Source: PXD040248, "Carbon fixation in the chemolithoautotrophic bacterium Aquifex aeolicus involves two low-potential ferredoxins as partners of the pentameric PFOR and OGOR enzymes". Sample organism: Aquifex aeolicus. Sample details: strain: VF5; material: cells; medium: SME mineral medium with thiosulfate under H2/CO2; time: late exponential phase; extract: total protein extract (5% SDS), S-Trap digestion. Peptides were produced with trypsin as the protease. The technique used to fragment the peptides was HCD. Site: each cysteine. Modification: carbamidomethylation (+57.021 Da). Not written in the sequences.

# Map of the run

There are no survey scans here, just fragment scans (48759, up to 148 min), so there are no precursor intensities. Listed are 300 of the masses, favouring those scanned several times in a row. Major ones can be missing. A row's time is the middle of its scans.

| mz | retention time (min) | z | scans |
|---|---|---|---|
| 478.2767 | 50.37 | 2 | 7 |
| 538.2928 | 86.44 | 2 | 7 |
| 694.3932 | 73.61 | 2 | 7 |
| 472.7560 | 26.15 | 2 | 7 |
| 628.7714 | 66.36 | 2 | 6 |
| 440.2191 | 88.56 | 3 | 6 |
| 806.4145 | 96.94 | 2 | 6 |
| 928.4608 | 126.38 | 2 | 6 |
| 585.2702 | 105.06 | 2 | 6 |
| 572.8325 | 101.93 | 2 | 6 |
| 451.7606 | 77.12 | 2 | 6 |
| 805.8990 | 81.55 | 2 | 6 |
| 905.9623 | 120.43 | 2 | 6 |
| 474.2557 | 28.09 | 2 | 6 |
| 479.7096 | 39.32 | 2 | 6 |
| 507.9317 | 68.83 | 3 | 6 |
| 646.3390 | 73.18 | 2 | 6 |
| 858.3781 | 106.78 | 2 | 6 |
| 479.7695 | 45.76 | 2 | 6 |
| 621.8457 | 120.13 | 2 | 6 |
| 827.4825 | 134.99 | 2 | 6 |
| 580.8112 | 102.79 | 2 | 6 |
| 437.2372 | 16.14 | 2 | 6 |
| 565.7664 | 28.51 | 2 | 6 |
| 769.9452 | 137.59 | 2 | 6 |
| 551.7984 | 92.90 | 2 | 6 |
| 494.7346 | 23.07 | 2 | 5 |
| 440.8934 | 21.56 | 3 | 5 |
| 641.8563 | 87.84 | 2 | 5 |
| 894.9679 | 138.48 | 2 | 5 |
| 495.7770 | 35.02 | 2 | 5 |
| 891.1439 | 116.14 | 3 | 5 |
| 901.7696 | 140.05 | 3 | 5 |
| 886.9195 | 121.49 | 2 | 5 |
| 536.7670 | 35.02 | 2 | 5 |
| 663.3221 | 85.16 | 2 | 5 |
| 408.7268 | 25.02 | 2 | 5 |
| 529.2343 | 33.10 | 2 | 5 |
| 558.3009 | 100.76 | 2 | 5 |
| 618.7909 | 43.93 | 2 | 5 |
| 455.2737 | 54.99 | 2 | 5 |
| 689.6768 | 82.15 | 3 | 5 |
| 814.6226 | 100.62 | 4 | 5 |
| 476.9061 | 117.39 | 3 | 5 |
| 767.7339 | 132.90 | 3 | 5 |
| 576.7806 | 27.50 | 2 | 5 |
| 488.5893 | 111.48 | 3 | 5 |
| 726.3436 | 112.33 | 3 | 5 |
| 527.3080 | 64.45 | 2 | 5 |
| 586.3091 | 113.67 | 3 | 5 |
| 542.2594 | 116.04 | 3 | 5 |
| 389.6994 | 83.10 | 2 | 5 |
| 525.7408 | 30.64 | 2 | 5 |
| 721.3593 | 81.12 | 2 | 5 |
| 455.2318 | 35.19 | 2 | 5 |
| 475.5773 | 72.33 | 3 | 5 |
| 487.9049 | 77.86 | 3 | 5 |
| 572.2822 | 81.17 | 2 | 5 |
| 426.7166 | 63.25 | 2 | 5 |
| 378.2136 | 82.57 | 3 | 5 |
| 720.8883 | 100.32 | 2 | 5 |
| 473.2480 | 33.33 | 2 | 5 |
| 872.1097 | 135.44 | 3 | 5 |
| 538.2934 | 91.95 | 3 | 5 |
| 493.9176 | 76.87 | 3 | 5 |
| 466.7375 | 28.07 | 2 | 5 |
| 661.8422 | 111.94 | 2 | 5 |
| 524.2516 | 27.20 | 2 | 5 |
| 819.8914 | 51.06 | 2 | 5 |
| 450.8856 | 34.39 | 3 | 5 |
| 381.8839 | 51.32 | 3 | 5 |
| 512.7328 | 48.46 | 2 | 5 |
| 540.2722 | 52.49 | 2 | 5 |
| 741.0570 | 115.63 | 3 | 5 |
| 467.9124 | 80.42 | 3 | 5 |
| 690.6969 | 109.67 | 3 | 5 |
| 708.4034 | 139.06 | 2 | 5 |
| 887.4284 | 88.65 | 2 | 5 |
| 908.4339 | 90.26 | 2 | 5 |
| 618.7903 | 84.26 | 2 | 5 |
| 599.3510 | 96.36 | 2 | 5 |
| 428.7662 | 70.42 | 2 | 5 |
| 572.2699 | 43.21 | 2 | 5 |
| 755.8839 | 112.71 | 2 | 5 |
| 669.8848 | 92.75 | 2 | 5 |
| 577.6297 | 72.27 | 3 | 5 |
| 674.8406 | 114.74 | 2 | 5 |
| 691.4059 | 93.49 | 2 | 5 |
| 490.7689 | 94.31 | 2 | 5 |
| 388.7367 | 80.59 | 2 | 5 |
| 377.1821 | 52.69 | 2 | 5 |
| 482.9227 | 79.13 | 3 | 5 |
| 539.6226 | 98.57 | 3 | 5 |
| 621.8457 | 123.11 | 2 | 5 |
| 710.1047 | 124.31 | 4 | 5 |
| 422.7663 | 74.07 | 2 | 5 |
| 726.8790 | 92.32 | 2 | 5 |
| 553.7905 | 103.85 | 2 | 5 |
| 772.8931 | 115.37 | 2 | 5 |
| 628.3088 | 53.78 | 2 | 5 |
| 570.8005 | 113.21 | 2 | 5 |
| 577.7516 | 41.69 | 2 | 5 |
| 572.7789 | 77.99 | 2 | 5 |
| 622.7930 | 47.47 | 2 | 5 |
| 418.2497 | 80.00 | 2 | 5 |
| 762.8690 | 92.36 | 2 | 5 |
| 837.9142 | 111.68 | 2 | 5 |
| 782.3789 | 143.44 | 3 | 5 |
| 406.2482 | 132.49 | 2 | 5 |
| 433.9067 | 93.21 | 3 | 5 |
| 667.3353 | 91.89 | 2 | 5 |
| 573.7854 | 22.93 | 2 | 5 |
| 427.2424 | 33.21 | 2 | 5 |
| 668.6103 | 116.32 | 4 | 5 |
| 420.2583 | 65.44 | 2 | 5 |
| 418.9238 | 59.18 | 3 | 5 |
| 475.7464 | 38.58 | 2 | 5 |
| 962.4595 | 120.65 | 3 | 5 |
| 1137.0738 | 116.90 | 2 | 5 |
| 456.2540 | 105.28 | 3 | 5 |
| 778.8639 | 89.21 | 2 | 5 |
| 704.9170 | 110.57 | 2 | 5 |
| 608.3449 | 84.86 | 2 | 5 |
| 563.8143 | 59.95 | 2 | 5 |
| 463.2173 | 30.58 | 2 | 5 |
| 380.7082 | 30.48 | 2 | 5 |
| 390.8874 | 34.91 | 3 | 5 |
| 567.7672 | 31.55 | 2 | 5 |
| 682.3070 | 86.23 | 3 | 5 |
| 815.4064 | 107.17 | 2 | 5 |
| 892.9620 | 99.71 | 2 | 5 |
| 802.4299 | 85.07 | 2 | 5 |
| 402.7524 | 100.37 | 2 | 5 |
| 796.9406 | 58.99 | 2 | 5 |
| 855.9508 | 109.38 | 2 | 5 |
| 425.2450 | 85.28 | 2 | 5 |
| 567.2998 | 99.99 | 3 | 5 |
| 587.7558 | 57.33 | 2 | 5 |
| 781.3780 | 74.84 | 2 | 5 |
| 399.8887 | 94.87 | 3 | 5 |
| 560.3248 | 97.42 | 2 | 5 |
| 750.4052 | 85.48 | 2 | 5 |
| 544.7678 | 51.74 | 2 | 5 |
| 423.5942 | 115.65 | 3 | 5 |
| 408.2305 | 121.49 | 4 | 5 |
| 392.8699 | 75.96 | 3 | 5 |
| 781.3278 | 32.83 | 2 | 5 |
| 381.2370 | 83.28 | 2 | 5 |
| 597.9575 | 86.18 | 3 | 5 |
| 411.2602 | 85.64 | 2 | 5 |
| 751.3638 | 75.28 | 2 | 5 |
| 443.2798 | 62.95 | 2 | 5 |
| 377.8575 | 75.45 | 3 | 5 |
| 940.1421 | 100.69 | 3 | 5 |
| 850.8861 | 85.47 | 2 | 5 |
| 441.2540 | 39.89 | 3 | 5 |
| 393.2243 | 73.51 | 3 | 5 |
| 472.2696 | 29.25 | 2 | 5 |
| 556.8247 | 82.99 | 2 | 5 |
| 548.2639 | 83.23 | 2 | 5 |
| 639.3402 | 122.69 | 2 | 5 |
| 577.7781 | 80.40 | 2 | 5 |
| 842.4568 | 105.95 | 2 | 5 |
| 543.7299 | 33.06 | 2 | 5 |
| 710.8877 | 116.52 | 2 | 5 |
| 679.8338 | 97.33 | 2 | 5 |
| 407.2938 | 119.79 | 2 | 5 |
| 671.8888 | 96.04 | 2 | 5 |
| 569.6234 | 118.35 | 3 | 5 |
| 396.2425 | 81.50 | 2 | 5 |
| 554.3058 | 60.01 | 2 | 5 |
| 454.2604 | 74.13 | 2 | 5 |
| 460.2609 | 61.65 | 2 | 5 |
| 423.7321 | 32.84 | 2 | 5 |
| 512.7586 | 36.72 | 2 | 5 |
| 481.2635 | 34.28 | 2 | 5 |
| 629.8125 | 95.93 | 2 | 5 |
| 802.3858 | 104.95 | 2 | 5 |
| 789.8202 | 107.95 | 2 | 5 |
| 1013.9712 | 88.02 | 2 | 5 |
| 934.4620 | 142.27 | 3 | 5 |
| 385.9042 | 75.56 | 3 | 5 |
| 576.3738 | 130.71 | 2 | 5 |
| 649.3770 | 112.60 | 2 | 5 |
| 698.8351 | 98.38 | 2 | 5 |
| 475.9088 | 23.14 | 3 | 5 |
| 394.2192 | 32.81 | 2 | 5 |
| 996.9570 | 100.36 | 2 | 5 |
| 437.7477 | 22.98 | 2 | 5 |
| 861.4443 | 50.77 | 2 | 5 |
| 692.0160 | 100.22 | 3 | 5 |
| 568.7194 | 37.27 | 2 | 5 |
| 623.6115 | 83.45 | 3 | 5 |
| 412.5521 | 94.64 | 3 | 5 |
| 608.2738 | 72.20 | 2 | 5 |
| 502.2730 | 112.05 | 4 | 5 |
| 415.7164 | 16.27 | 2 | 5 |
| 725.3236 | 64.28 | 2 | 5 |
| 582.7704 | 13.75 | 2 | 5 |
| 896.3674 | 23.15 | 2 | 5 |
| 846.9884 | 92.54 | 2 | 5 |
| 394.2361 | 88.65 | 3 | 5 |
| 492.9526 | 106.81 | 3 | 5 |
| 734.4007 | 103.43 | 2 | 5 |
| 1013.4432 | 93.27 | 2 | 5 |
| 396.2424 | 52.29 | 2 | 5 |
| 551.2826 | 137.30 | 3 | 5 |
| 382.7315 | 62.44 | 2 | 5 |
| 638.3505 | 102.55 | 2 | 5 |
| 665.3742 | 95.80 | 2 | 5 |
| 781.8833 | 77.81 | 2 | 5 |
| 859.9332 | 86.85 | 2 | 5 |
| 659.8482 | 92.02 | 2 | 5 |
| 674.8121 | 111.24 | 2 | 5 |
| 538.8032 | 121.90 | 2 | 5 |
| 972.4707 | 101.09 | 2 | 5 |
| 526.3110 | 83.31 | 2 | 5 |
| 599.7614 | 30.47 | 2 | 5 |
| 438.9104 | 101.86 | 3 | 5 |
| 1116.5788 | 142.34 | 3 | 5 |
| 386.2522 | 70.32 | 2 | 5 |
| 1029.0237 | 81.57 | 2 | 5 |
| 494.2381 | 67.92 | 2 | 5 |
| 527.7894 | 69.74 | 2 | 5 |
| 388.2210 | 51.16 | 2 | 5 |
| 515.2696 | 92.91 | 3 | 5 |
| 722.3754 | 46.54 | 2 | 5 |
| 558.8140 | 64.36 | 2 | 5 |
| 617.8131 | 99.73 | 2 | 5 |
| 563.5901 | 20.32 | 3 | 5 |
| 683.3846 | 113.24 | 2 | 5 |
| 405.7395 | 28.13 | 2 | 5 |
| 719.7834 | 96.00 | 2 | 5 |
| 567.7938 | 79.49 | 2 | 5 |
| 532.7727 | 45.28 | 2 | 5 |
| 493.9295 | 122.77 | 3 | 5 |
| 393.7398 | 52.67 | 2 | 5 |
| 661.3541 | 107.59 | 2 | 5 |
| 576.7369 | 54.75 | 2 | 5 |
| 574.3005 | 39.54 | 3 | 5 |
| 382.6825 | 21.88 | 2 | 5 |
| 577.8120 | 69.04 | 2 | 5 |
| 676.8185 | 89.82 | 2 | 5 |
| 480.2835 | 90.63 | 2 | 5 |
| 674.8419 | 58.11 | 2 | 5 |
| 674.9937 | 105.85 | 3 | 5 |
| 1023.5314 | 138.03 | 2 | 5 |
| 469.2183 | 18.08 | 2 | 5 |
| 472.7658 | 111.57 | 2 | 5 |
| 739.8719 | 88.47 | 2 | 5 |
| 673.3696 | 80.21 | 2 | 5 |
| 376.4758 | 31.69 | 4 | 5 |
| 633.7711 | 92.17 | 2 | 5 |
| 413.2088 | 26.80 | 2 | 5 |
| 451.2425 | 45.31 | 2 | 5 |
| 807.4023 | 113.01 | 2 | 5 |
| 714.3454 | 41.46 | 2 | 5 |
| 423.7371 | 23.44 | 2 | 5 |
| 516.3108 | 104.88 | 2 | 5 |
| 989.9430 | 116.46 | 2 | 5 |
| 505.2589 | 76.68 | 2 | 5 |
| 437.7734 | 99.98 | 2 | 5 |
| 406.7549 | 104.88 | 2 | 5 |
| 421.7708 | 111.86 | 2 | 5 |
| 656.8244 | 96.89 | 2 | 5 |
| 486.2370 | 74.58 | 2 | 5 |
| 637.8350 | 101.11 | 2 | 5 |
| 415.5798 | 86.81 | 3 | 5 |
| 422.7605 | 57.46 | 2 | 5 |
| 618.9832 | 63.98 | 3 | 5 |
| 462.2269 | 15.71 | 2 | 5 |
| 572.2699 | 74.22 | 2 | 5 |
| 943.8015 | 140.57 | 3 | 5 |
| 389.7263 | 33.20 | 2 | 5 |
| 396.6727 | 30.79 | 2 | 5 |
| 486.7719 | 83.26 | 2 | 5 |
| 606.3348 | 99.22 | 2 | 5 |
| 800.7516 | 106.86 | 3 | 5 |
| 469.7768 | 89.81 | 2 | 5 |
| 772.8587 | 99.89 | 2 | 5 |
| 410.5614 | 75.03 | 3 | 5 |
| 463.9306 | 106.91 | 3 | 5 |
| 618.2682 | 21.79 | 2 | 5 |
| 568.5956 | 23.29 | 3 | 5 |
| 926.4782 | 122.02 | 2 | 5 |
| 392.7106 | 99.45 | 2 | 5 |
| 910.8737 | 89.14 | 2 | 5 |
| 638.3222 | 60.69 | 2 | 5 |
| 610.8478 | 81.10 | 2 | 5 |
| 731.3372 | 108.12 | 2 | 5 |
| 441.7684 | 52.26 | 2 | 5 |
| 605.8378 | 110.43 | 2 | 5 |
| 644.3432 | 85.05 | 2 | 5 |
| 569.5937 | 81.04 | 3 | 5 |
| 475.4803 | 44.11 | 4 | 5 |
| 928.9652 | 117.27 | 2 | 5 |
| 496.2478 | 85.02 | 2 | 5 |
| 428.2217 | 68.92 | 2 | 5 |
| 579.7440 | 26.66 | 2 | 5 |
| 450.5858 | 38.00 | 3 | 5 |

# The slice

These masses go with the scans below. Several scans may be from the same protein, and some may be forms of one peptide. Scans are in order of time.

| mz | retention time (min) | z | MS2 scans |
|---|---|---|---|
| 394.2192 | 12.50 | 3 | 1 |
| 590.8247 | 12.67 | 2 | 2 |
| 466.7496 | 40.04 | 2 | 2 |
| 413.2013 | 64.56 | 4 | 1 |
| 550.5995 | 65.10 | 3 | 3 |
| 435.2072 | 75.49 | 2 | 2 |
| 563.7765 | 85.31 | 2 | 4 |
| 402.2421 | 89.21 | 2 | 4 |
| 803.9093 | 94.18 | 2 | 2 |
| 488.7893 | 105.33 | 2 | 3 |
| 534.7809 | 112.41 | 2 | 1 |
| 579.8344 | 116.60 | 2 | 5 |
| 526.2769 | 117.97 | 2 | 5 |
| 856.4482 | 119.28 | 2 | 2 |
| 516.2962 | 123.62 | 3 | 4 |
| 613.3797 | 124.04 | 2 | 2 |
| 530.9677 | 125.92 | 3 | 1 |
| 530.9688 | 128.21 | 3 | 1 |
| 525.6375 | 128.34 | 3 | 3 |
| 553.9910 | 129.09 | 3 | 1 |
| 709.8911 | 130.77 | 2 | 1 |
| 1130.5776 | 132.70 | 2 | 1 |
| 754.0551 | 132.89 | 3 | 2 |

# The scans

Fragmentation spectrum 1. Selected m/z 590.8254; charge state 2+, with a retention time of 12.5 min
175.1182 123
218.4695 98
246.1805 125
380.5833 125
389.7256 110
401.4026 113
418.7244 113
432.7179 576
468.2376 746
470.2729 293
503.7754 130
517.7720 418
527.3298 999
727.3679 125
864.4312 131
Peptide: RVVDQEHAVK (very high, 99%)
Source protein: Chaperone protein ClpB (clpB, O67588)
Fragment annotation:
mz,ion
246.1805,y2
432.7179,b7²⁺
468.2376,b8²⁺
470.2729,b4
517.7720,b9²⁺
727.3679,b6
864.4312,b7

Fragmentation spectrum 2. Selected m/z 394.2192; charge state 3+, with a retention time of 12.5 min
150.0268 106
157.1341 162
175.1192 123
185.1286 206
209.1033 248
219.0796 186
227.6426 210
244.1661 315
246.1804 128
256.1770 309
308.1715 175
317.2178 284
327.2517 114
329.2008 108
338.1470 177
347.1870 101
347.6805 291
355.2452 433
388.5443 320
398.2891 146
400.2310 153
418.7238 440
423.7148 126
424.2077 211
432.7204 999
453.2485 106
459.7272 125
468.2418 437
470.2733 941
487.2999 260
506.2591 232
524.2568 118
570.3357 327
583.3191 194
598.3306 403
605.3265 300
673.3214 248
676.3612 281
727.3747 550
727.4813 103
The same neutral mass as scan 1, in a different charge state and at about the same time. The peaks in common include that scan's b4, b6, b7²⁺, b8²⁺ and y2.
Peptide: RVVDQEHAVK (very high, 99%)
Source protein: Chaperone protein ClpB (clpB, O67588)
Fragment annotation:
mz,ion
209.1033,int(HA)
227.6426,y4²⁺
246.1804,y2
256.1770,b2
308.1715,int(HAV)
317.2178,y3
327.2517,a3
338.1470,int(EHA)
347.1870,y6-H2O²⁺
347.6805,y6-NH3²⁺
355.2452,b3
388.5443,parent-NH3³⁺
423.7148,b7-H2O²⁺
424.2077,b7-NH3²⁺
432.7204,b7²⁺
453.2485,b4-NH3
459.7272,b8-NH3²⁺
468.2418,b8²⁺
470.2733,b4
570.3357,a5
583.3191,y5
598.3306,b5
727.3747,b6

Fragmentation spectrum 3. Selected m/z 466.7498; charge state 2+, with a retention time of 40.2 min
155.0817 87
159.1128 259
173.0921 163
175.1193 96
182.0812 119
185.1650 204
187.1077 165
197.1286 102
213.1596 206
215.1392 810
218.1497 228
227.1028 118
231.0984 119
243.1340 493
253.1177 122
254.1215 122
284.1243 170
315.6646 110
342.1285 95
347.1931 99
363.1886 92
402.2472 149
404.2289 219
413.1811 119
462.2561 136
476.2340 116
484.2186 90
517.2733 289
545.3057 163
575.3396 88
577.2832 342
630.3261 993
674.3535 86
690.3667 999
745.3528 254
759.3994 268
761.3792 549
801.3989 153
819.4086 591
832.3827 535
Peptide: IELTEEAK (very high, 99%)
Source protein: Chaperone protein ClpB (clpB, O67588)
Fragment annotation:
mz,ion
215.1392,a2
218.1497,y2
243.1340,b2
347.1931,y3
476.2340,y4
577.2832,y5
690.3667,y6
801.3989,y7-H2O
819.4086,y7

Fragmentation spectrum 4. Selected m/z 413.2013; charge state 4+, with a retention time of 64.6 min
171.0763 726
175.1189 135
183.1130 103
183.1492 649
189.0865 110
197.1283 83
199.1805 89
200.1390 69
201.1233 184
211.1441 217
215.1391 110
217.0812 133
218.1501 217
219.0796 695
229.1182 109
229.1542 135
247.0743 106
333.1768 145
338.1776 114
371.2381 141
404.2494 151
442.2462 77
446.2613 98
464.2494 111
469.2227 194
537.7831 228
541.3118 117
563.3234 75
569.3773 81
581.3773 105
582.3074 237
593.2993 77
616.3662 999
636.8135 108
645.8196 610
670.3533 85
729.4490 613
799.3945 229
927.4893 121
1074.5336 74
Peptide: LDMSEFKEEHSVAK (very high, 99%)
Source protein: Chaperone protein ClpB (clpB, O67588)
Fragment annotation:
mz,ion
200.1390,y2-H2O
201.1233,a2
218.1501,y2
229.1182,b2
404.2494,y4
464.2494,y8²⁺
537.7831,y9²⁺
541.3118,y5
593.2993,y10-H2O²⁺
636.8135,y11-H2O²⁺
645.8196,y11²⁺
670.3533,y6
799.3945,y7
927.4893,y8

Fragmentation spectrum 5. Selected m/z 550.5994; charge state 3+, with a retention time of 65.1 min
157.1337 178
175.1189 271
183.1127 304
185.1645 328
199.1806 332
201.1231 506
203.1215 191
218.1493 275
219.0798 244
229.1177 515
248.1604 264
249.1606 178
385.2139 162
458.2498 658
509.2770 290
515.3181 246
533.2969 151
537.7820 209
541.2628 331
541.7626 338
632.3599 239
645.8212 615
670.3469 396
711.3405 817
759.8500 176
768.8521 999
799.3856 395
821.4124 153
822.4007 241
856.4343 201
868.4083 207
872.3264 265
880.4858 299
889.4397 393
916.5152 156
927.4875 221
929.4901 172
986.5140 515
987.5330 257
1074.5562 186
The same neutral mass as scan 4, in a different charge state. Recurring here: scan 4's b2, y2, y6, y7, y8, y9²⁺ and y11²⁺.
Peptide: LDMSEFKEEHSVAK (very high, 98%)
Source protein: Chaperone protein ClpB (clpB, O67588)
Fragment annotation:
mz,ion
201.1231,a2
218.1493,y2
219.0798,int(MS)
229.1177,b2
537.7820,y9²⁺
645.8212,y11²⁺
670.3469,y6
711.3405,y12²⁺
759.8500,y13-H2O²⁺
768.8521,y13²⁺
799.3856,y7
927.4875,y8
1074.5562,y9

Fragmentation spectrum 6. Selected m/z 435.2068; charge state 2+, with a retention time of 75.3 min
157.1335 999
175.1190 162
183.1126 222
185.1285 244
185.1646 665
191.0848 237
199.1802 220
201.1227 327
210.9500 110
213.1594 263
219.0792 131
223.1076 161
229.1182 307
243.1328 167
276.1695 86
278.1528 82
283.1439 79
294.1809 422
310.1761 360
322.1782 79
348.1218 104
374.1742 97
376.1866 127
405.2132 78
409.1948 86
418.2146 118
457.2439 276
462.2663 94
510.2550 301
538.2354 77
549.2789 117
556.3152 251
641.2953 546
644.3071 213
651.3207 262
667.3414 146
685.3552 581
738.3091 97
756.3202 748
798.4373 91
Peptide: LDMSEFK (very high, 99%)
Source protein: Chaperone protein ClpB (clpB, O67588)
Fragment annotation:
mz,ion
201.1227,a2
229.1182,b2
276.1695,y2-H2O
294.1809,y2
348.1218,int(MSE)
405.2132,y3-H2O
510.2550,y4
641.2953,y5
738.3091,y6-H2O
756.3202,y6
Probable second peptide in the scan: ALEVFYK, 2+, precursor 435.24. Ions: b2 185.1285, y2 310.1761, y3 457.2439, y4 556.3152, y5 685.3552, y6 798.4373

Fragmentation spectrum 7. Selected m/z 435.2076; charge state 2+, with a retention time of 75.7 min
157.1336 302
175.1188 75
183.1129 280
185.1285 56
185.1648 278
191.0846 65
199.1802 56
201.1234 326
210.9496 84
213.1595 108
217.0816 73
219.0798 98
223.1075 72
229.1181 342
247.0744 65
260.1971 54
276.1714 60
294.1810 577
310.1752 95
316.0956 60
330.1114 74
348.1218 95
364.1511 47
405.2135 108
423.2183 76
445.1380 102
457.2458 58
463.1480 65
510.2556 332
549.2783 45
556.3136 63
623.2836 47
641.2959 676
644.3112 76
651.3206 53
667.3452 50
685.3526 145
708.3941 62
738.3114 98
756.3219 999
Same precursor as scan 6 and at about the same time. Shared peaks include scan 6's b2, y2, y4, y5 and y6.
Peptide: LDMSEFK (very high, 99%)
Source protein: Chaperone protein ClpB (clpB, O67588)
Fragment annotation:
mz,ion
191.0846,int(MS-CO)
201.1234,a2
217.0816,int(SE)
219.0798,int(MS)
229.1181,b2
247.0744,int(DM)
276.1714,y2-H2O
294.1810,y2
330.1114,int(MSE-H2O)
348.1218,int(MSE)
364.1511,int(SEF)
405.2135,y3-H2O
463.1480,int(DMSE)
510.2556,y4
623.2836,y5-H2O
641.2959,y5
738.3114,y6-H2O
756.3219,y6

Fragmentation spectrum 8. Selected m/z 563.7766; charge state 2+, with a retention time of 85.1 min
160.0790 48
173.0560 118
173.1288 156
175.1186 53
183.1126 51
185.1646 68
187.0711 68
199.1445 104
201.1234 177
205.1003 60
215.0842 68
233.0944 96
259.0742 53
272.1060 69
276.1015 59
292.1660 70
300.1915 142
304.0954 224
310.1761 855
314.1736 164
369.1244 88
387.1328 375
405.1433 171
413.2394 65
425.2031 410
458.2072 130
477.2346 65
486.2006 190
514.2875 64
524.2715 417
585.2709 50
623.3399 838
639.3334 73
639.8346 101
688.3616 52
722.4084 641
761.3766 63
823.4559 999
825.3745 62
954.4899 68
Peptide: DGMTVVVDYK (very high, 99%)
Source protein: Chaperone protein ClpB (clpB, O67588)
Fragment annotation:
mz,ion
173.0560,b2
173.1288,int(TV-CO)
183.1126,int(TV-H2O)
199.1445,int(VV)
201.1234,int(TV)
205.1003,int(MT-CO)
215.0842,int(MT-H2O)
233.0944,int(MT)
276.1015,a3
292.1660,y2-H2O
300.1915,int(TVV)
304.0954,b3
310.1761,y2
314.1736,int(VVD)
387.1328,b4-H2O
405.1433,b4
413.2394,int(VVVD)
425.2031,y3
477.2346,int(VVDY)
486.2006,b5-H2O
524.2715,y4
585.2709,b6-H2O
623.3399,y5
722.4084,y6
823.4559,y7
954.4899,y8

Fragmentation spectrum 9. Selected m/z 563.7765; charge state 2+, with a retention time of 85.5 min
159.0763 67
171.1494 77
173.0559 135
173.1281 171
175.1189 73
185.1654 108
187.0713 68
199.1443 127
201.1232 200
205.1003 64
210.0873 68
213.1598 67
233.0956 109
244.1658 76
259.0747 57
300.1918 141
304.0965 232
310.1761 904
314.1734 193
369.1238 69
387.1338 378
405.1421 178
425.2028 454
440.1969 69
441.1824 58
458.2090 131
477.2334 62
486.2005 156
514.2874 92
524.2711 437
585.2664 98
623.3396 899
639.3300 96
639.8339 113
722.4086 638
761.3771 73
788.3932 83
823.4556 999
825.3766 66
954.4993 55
The same precursor as scan 8 and at about the same time. Recurring here: scan 8's b4, y2, y3, y4, y5, y6, y7 and y8.
Peptide: DGMTVVVDYK (very high, 99%)
Source protein: Chaperone protein ClpB (clpB, O67588)
Fragment annotation:
mz,ion
171.1494,int(VV-CO)
173.0559,b2
173.1281,int(TV-CO)
199.1443,int(VV)
201.1232,int(TV)
205.1003,int(MT-CO)
233.0956,int(MT)
300.1918,int(TVV)
304.0965,b3
310.1761,y2
314.1734,int(VVD)
387.1338,b4-H2O
405.1421,b4
425.2028,y3
477.2334,int(VVDY)
486.2005,b5-H2O
524.2711,y4
585.2664,b6-H2O
623.3396,y5
722.4086,y6
823.4556,y7
954.4993,y8

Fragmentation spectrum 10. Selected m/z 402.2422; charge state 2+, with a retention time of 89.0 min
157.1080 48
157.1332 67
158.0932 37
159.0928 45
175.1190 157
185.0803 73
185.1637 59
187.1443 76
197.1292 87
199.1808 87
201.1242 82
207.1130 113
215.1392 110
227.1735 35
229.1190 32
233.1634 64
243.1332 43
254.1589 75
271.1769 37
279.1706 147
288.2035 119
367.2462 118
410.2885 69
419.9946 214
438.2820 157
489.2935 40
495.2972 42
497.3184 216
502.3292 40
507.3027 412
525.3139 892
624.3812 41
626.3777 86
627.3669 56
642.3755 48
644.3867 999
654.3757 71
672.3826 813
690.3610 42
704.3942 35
Peptide: RPIASFL (very high, 98%)
Source protein: Chaperone protein ClpB (clpB, O67588)
Fragment annotation:
mz,ion
254.1589,b2
279.1706,y2
367.2462,b3
410.2885,a4
438.2820,b4
497.3184,a5
507.3027,b5-H2O
525.3139,b5
644.3867,a6
654.3757,b6-H2O
672.3826,b6

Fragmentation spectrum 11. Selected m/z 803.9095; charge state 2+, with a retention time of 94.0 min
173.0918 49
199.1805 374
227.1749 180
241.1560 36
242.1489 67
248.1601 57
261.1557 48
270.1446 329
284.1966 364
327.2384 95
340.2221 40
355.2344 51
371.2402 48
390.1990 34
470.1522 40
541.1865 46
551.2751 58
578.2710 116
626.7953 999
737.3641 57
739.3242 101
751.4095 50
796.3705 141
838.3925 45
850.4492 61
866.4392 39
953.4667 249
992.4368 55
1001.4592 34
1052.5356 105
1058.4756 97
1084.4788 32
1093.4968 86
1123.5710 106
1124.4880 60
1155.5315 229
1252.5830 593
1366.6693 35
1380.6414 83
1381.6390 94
Peptide: LIGAPPGYVGYEEGGK (very high, 99%)
Source protein: Chaperone protein ClpB (clpB, O67588)
Fragment annotation:
mz,ion
199.1805,a2
227.1749,b2
242.1489,int(IGA)
261.1557,y3
284.1966,b3
327.2384,a4
355.2344,b4
390.1990,y4
578.2710,y11²⁺
626.7953,y12²⁺
739.3242,y7
751.4095,b8-H2O
838.3925,y8
1001.4592,y9
1058.4756,y10
1155.5315,y11
1252.5830,y12
1380.6414,y14
1381.6390,y14+i

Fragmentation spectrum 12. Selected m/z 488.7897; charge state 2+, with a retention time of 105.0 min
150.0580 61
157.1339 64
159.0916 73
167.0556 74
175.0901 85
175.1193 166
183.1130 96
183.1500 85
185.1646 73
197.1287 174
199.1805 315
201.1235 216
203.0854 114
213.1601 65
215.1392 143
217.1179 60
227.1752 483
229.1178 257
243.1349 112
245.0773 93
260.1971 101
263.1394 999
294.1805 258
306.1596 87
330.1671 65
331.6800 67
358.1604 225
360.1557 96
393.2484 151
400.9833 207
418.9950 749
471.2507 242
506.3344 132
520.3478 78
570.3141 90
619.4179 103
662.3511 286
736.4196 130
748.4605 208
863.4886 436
Peptide: IDEIIVFK (very high, 99%)
Source protein: Chaperone protein ClpB (clpB, O67588)
Fragment annotation:
mz,ion
201.1235,a2
229.1178,b2
294.1805,y2
330.1671,a3
358.1604,b3
393.2484,y3
471.2507,b4
506.3344,y4
619.4179,y5
748.4605,y6
863.4886,y7

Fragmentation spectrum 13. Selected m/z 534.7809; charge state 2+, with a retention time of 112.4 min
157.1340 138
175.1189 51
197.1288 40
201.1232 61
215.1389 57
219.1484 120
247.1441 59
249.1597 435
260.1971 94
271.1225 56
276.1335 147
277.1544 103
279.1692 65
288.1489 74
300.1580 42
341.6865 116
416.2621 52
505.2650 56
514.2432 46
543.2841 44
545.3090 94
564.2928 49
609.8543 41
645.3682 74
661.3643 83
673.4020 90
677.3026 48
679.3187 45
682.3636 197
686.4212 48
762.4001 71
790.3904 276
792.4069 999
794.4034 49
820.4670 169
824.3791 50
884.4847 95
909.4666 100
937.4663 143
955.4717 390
Peptide: LYMRPEFI (very high, 99%)
Source protein: Chaperone protein ClpB (clpB, O67588)
Fragment annotation:
mz,ion
249.1597,a2
277.1544,b2
279.1692,y2
288.1489,int(MR)
505.2650,y4
514.2432,int(MRPE)
564.2928,b4
661.3643,y5
762.4001,a6
790.3904,b6
792.4069,y6
909.4666,a7
937.4663,b7
955.4717,y7

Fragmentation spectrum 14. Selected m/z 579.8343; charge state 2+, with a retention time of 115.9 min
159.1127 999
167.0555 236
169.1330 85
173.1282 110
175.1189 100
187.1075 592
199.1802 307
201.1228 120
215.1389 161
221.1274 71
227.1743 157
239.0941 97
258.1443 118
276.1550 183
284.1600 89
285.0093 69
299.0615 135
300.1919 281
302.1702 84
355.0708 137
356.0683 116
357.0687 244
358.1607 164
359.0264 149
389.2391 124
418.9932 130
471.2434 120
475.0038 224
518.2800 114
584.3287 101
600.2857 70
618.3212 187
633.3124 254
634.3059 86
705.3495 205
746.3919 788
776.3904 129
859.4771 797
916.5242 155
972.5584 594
Peptide: SVILLDEIEK (very high, 99%)
Source protein: Chaperone protein ClpB (clpB, O67588)
Fragment annotation:
mz,ion
159.1127,a2
187.1075,b2
199.1802,int(IL-CO)
227.1743,int(IL)
258.1443,y2-H2O
276.1550,y2
300.1919,b3
358.1607,int(LDE)
389.2391,y3
471.2434,int(LLDE)
518.2800,y4
633.3124,y5
746.3919,y6
859.4771,y7
972.5584,y8

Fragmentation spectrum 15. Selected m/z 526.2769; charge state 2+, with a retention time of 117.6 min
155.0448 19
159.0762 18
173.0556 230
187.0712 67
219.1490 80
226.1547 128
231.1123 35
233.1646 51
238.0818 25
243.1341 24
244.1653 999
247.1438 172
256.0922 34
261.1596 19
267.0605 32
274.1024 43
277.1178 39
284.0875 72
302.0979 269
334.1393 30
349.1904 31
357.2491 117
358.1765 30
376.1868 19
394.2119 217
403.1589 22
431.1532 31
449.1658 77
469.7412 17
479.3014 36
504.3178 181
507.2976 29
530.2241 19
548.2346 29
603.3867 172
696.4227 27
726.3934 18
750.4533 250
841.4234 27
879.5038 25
Peptide: DGEFVFIPK (very high, 99%)
Source protein: Chaperone protein ClpB (clpB, O67588)
Fragment annotation:
mz,ion
155.0448,b2-H2O
159.0762,int(GE-CO)
173.0556,b2
187.0712,int(GE)
219.1490,int(FV-CO)
226.1547,y2-H2O
233.1646,int(FI-CO)
244.1653,y2
247.1438,int(FV)
261.1596,int(FI)
274.1024,a3
277.1178,int(EF)
284.0875,b3-H2O
302.0979,b3
334.1393,int(GEF)
357.2491,y3
358.1765,int(EFV-H2O)
376.1868,int(EFV)
394.2119,int(FVF)
431.1532,b4-H2O
449.1658,b4
504.3178,y4
507.2976,int(FVFI)
530.2241,b5-H2O
548.2346,b5
603.3867,y5
750.4533,y6
879.5038,y7

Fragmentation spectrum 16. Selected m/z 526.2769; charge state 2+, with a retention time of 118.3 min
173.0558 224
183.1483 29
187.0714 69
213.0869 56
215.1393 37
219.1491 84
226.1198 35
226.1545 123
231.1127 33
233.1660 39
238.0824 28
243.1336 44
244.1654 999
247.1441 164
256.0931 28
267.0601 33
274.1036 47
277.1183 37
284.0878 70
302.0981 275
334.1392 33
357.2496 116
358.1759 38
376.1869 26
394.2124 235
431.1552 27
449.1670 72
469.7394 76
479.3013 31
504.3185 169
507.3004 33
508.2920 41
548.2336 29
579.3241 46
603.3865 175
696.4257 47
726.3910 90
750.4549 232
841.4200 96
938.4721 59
The same precursor as scan 15. The peaks in common include that scan's b3, b4, b5, y2, y3, y4, y5 and y6.
Peptide: DGEFVFIPK (very high, 99%)
Source protein: Chaperone protein ClpB (clpB, O67588)
Fragment annotation:
mz,ion
173.0558,b2
187.0714,int(GE)
219.1491,int(FV-CO)
226.1545,y2-H2O
244.1654,y2
247.1441,int(FV)
274.1036,a3
277.1183,int(EF)
284.0878,b3-H2O
302.0981,b3
334.1392,int(GEF)
357.2496,y3
358.1759,int(EFV-H2O)
376.1869,int(EFV)
394.2124,int(FVF)
431.1552,b4-H2O
449.1670,b4
504.3185,y4
507.3004,int(FVFI)
548.2336,b5
603.3865,y5
750.4549,y6

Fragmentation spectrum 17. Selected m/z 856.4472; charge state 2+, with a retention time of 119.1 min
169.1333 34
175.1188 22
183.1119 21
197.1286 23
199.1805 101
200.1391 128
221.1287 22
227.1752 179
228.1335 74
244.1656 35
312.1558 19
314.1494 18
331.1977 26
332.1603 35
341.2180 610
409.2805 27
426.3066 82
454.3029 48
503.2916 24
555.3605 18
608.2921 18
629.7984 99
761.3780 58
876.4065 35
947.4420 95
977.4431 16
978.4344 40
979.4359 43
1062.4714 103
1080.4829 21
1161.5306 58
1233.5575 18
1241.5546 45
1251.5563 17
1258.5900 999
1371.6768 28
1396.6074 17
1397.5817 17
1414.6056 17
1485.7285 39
Peptide: LLNIPVDADEETLNR (very high, 99%)
Source protein: Chaperone protein ClpB (clpB, O67588)
Fragment annotation:
mz,ion
169.1333,int(PV-CO)
175.1188,y1
197.1286,int(PV)
199.1805,a2
200.1391,int(LN-CO)
227.1752,b2
228.1335,int(LN)
312.1558,int(PVD)
341.2180,b3
426.3066,a4
454.3029,b4
503.2916,y4
629.7984,y11²⁺
761.3780,y6
876.4065,y7
947.4420,y8
1062.4714,y9
1161.5306,y10
1241.5546,y11-NH3
1258.5900,y11
1371.6768,y12
1485.7285,y13

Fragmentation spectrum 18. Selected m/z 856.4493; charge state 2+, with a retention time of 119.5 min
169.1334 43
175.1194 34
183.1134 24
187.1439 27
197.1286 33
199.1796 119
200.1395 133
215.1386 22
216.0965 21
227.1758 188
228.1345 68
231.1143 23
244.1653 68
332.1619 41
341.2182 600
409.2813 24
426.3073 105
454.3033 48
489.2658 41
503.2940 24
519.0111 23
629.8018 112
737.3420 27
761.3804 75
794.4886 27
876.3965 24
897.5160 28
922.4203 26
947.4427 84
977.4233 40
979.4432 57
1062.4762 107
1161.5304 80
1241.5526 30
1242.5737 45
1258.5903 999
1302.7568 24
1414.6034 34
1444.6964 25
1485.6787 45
The same precursor as scan 17 and at about the same time. Shared peaks include that scan's y1, y4, y6, y8, y9, y10, y11 and y11²⁺.
Peptide: LLNIPVDADEETLNR (very high, 99%)
Source protein: Chaperone protein ClpB (clpB, O67588)
Fragment annotation:
mz,ion
169.1334,int(PV-CO)
175.1194,y1
187.1439,int(TL-CO)
197.1286,int(PV)
199.1796,a2
200.1395,int(LN-CO)
215.1386,int(TL)
227.1758,b2
228.1345,int(LN)
341.2182,b3
426.3073,a4
454.3033,b4
503.2940,y4
629.8018,y11²⁺
761.3804,y6
947.4427,y8
1062.4762,y9
1161.5304,y10
1258.5903,y11

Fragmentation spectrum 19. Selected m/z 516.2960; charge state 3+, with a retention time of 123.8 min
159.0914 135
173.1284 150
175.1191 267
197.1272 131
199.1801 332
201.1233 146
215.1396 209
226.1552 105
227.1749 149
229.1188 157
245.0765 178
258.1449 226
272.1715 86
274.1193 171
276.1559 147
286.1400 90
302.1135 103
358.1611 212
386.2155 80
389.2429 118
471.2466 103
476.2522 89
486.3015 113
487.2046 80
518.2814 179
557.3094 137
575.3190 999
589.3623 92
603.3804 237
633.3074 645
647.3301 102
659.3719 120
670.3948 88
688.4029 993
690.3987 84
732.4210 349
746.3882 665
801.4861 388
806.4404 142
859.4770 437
Against scan 14, this peptide measures about 388.21 Da heavier. The peaks in common include that scan's y2, y3, y4, y5, y6 and y7. Shifted by that mass: scan 14's b2 to 575.3190 (b5 here), b3 to 688.4029 (b6 here).
Peptide: KPYSVILLDEIEK (very high, 99%)
Source protein: Chaperone protein ClpB (clpB, O67588)
Fragment annotation:
mz,ion
199.1801,int(IL-CO)
201.1233,int(LD-CO)
226.1552,b2
227.1749,int(IL)
229.1188,int(LD)
245.0765,int(DE)
258.1449,y2-H2O
276.1559,y2
358.1611,int(LDE)
389.2429,y3
471.2466,int(LLDE)
476.2522,b4
487.2046,int(DEIE)
518.2814,y4
557.3094,b5-H2O
575.3190,b5
633.3074,y5
670.3948,b6-H2O
688.4029,b6
746.3882,y6
801.4861,b7
859.4770,y7

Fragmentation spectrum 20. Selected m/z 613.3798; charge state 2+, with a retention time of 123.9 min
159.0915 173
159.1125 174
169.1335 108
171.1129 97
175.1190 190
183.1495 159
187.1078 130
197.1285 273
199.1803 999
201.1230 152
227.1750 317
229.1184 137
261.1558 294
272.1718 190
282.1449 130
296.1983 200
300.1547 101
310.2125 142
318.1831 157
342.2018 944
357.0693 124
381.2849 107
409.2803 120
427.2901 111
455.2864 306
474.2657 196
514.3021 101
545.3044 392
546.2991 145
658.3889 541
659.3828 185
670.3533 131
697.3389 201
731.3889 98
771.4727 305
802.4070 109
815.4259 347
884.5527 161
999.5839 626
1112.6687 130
Peptide: IIDLLIANVNK (very high, 99%)
Source protein: Chaperone protein ClpB (clpB, O67588)
Fragment annotation:
mz,ion
199.1803,a2
201.1230,int(ID-CO)
227.1750,b2
229.1184,int(ID)
261.1558,y2
342.2018,b3
427.2901,a4
455.2864,b4
474.2657,y4
545.3044,y5
658.3889,y6
771.4727,y7
884.5527,y8
999.5839,y9
1112.6687,y10

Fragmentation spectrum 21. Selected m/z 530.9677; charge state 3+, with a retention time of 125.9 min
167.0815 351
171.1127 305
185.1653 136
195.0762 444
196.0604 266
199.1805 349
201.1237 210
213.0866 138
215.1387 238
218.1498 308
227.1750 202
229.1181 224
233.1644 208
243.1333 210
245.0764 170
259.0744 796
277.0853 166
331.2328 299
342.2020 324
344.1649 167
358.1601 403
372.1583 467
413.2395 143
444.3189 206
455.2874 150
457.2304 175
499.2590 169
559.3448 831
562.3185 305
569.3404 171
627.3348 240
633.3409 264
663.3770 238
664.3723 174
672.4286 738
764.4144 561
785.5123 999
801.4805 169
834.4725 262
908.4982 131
Compared with scan 12, this peptide measures about 614.32 Da heavier. The peaks in common include scan 12's b2 and b3. Moved by the same mass: that scan's y2 to 908.4982 (y7 here).
Peptide: IDEIIVFKPLTM[Oxidation]R (high, 90%)
Source protein: Chaperone protein ClpB (clpB, O67588)
Fragment annotation:
mz,ion
201.1237,a2
229.1181,b2
358.1601,b3
569.3404,y5-CH4SO
633.3409,y5
908.4982,y7
Probable second peptide in the scan: VAVLEDVVTTGSSALK, 3+, precursor 530.30. Ions: b2 171.1127, y3 331.2328, y6 562.3185, b6 627.3348, y8 764.4144

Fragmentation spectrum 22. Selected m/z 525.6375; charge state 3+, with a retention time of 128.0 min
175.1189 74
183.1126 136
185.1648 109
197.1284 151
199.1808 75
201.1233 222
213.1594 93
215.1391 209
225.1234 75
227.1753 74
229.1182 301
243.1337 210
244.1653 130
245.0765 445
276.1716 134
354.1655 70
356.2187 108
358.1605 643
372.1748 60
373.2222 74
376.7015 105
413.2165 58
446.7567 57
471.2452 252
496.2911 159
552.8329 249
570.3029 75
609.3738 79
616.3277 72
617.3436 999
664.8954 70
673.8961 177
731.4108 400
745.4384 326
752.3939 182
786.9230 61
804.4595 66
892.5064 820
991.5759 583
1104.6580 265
Compared with scan 21, this peptide measures about 15.99 Da lighter. Recurring here: scan 21's b2 and b3. Moved by the same mass: that scan's y5 to 617.3436, y7 to 892.5064.
Peptide: IDEIIVFKPLTMR (very high, 99%)
Source protein: Chaperone protein ClpB (clpB, O67588)
Fragment annotation:
mz,ion
175.1189,y1
185.1648,int(IV-CO)
197.1284,int(LT-H2O)
199.1808,int(II-CO)
201.1233,a2
213.1594,int(IV)
215.1391,int(LT)
225.1234,int(EI-H2O)
227.1753,int(II)
229.1182,b2
243.1337,int(EI)
245.0765,int(DE)
276.1716,int(FK)
356.2187,int(EII)
358.1605,b3
373.2222,y6²⁺
446.7567,y7²⁺
471.2452,b4
496.2911,y8²⁺
552.8329,y9²⁺
609.3738,y10²⁺
617.3436,y5
664.8954,y11-H2O²⁺
673.8961,y11²⁺
731.4108,y12²⁺
745.4384,y6
892.5064,y7
991.5759,y8
1104.6580,y9

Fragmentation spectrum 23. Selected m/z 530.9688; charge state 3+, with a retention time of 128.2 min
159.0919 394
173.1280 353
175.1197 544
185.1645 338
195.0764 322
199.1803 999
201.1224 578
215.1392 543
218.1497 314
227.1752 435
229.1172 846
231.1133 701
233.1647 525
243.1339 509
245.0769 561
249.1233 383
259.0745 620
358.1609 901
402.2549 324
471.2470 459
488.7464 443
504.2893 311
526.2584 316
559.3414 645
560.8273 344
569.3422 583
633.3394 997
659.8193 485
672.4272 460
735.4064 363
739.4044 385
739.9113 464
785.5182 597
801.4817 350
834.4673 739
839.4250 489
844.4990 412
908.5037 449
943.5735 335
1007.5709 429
The same precursor as scan 21, but 2 min later. Recurring here: that scan's b2, b3, y5 and y7.
Peptide: IDEIIVFKPLTM[Oxidation]R (very high, 99%)
Source protein: Chaperone protein ClpB (clpB, O67588)
Fragment annotation:
mz,ion
175.1197,y1
201.1224,a2
229.1172,b2
358.1609,b3
471.2470,b4
504.2893,y8²⁺
560.8273,y9²⁺
569.3422,y5-CH4SO
633.3394,y5
739.4044,y12²⁺
739.9113,y12²⁺+i
844.4990,y7-CH4SO
908.5037,y7
943.5735,y8-CH4SO
1007.5709,y8

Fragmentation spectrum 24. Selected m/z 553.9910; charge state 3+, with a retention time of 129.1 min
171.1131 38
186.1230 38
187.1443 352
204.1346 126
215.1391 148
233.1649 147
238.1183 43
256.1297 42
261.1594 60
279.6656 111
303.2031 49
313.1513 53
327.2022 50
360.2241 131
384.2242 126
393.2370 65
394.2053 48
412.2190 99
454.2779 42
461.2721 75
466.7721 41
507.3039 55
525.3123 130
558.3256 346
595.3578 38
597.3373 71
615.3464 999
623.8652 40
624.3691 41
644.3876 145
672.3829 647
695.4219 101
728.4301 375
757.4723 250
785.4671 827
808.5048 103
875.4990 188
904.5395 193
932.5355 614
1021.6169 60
Peptide: RPIASFLFLGPTGVGK (very high, 99%)
Source protein: Chaperone protein ClpB (clpB, O67588)
Fragment annotation:
mz,ion
171.1131,int(LG)
186.1230,y2-H2O
204.1346,y2
233.1649,int(FL-CO)
238.1183,int(GPT-H2O)
256.1297,int(GPT)
261.1594,int(FL)
279.6656,y6²⁺
303.2031,y3
313.1513,int(GPTG)
360.2241,y4
393.2370,b7²⁺
412.2190,int(PTGVG)
461.2721,y5
466.7721,b8²⁺
507.3039,b5-H2O
525.3123,b5
558.3256,y6
597.3373,y7-H2O
615.3464,y7
644.3876,a6
672.3829,b6
728.4301,y8
757.4723,a7
785.4671,b7
875.4990,y9
904.5395,a8
932.5355,b8
Probable second peptide in the scan: TILSGPAGGVIGALHLGK, 3+, precursor 554.33. Ions: b2 215.1391, y4 454.2779, y7 695.4219, y8 808.5048, y11 1021.6169

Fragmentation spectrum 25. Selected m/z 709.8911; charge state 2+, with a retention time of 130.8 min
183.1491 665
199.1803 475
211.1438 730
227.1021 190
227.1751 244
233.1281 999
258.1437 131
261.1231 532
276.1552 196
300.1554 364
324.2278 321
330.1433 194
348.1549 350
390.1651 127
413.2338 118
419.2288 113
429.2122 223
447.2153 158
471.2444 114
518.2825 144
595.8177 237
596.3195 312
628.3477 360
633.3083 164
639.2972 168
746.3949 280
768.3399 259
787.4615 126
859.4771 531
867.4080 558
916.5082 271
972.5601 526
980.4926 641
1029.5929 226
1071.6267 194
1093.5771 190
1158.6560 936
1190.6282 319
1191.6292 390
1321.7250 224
Relative to scan 19, the neutral mass is about 128.10 Da lighter. Shared peaks include scan 19's y2, y4, y5, y6 and y7. Shifted by that mass: that scan's b4 to 348.1549 (b3 here).
Peptide: PYSVILLDEIEK (very high, 99%)
Source protein: Chaperone protein ClpB (clpB, O67588)
Fragment annotation:
mz,ion
199.1803,int(IL-CO)
227.1751,int(IL)
233.1281,a2
258.1437,y2-H2O
261.1231,b2
276.1552,y2
330.1433,b3-H2O
348.1549,b3
429.2122,b4-H2O
471.2444,int(LLDE)
518.2825,y4
633.3083,y5
746.3949,y6
859.4771,y7
972.5601,y8
1071.6267,y9
1158.6560,y10
1321.7250,y11

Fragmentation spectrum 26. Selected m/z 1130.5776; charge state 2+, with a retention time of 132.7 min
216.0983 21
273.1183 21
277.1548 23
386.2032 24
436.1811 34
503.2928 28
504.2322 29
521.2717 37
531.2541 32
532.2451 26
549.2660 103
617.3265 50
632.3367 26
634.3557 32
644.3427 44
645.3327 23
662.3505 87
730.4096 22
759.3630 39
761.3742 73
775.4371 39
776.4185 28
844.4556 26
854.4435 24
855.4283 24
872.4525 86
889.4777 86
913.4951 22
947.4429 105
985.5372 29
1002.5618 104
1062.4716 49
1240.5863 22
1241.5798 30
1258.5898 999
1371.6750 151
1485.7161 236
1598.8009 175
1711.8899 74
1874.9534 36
Compared with scan 18, the neutral mass is about 548.26 Da heavier. The peaks in common include scan 18's y4, y6, y8, y9 and y11. Moved by the same mass: scan 18's b2 to 775.4371 (b7 here), b3 to 889.4777 (b8 here), b4 to 1002.5618 (b9 here).
Peptide: IGSQYLLNIPVDADEETLNR (very high, 99%)
Source protein: Chaperone protein ClpB (clpB, O67588)
Fragment annotation:
mz,ion
216.0983,int(SQ)
273.1183,int(GSQ)
277.1548,int(YL)
386.2032,b4
436.1811,int(GSQY)
503.2928,y4
521.2717,a5
531.2541,b5-H2O
532.2451,b5-NH3
549.2660,b5
632.3367,y5
634.3557,a6
644.3427,b6-H2O
662.3505,b6
761.3742,y6
775.4371,b7
872.4525,b8-NH3
889.4777,b8
947.4429,y8
985.5372,b9-NH3
1002.5618,b9
1062.4716,y9
1240.5863,y11-H2O
1241.5798,y11-H2O+i
1258.5898,y11
1371.6750,y12
1485.7161,y13
1598.8009,y14
1711.8899,y15
1874.9534,y16

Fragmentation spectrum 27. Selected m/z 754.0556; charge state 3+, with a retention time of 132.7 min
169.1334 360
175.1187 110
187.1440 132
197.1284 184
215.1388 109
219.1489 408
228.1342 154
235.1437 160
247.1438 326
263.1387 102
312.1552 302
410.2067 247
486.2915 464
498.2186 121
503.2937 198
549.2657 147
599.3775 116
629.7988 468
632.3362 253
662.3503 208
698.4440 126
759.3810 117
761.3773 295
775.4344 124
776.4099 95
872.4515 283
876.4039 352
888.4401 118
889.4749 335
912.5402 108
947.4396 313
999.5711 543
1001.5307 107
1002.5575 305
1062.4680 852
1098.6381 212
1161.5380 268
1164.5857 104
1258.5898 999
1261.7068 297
Same neutral mass as scan 26, at another charge and at about the same time. Shared peaks include that scan's b8, b9, y4, y5, y6, y8, y9 and y11.
Peptide: IGSQYLLNIPVDADEETLNR (very high, 99%)
Source protein: Chaperone protein ClpB (clpB, O67588)
Fragment annotation:
mz,ion
169.1334,int(PV-CO)
175.1187,y1
187.1440,int(TL-CO)
197.1284,int(PV)
215.1388,int(TL)
228.1342,int(LN)
312.1552,int(PVD)
498.2186,int(PVDAD)
503.2937,y4
549.2657,b5
629.7988,y11²⁺
632.3362,y5
662.3503,b6
761.3773,y6
775.4344,b7
872.4515,b8-NH3
876.4039,y7
889.4749,b8
947.4396,y8
1002.5575,b9
1062.4680,y9
1161.5380,y10
1258.5898,y11

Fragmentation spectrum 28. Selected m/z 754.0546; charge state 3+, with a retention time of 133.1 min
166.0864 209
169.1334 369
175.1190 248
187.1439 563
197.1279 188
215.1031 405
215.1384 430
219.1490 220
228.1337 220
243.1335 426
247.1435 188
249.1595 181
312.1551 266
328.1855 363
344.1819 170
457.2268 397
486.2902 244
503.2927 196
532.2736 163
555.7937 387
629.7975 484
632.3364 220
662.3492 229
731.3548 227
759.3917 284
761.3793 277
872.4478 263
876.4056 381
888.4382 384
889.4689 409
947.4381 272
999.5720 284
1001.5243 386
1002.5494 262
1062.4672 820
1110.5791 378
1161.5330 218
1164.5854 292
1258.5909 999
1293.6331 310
Same neutral mass as scan 26, in a different charge state and at about the same time. Recurring here: that scan's b8, b9, y4, y5, y6, y8, y9 and y11.
Peptide: IGSQYLLNIPVDADEETLNR (very high, 99%)
Source protein: Chaperone protein ClpB (clpB, O67588)
Fragment annotation:
mz,ion
175.1190,y1
312.1551,int(PVD)
344.1819,int(ETL)
503.2927,y4
629.7975,y11²⁺
632.3364,y5
662.3492,b6
761.3793,y6
872.4478,b8-NH3
876.4056,y7
889.4689,b8
947.4381,y8
1002.5494,b9
1062.4672,y9
1161.5330,y10
1258.5909,y11

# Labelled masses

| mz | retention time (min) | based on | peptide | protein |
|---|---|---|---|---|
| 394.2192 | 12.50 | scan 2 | RVVDQEHAVK | clpB |
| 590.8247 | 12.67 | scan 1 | RVVDQEHAVK | clpB |
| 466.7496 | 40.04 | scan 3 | IELTEEAK | clpB |
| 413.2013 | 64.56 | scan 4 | LDMSEFKEEHSVAK | clpB |
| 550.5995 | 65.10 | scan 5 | LDMSEFKEEHSVAK | clpB |
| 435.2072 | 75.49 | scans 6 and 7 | LDMSEFK | clpB |
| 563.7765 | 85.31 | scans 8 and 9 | DGMTVVVDYK | clpB |
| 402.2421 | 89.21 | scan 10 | RPIASFL | clpB |
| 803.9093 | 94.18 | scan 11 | LIGAPPGYVGYEEGGK | clpB |
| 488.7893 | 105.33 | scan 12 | IDEIIVFK | clpB |
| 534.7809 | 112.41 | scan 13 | LYMRPEFI | clpB |
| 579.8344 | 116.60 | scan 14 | SVILLDEIEK | clpB |
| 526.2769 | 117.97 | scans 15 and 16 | DGEFVFIPK | clpB |
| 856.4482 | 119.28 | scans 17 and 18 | LLNIPVDADEETLNR | clpB |
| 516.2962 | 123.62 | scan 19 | KPYSVILLDEIEK | clpB |
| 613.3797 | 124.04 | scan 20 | IIDLLIANVNK | clpB |
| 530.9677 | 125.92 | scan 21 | IDEIIVFKPLTM[Oxidation]R | clpB |
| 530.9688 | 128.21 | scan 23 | IDEIIVFKPLTM[Oxidation]R | clpB |
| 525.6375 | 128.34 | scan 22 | IDEIIVFKPLTMR | clpB |
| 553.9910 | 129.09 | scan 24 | RPIASFLFLGPTGVGK | clpB |
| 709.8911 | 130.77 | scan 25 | PYSVILLDEIEK | clpB |
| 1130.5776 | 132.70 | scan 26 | IGSQYLLNIPVDADEETLNR | clpB |
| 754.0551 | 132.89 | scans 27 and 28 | IGSQYLLNIPVDADEETLNR | clpB |

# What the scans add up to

- Scans 1, 2, 3, 4, 5, 6, 7, 8, 9, 10, 11, 12, 13, 14, 15, 16, 17, 18, 19, 20, 21, 22, 23, 24, 25, 26, 27 and 28: 18 peptides of Chaperone protein ClpB (clpB, O67588). These scans cover residues 690-699, 717-732, 753-782, 790-802, 841-860, 875-882, 885-897, 902-912, 921-928 and 968-986 of its 1006 residues.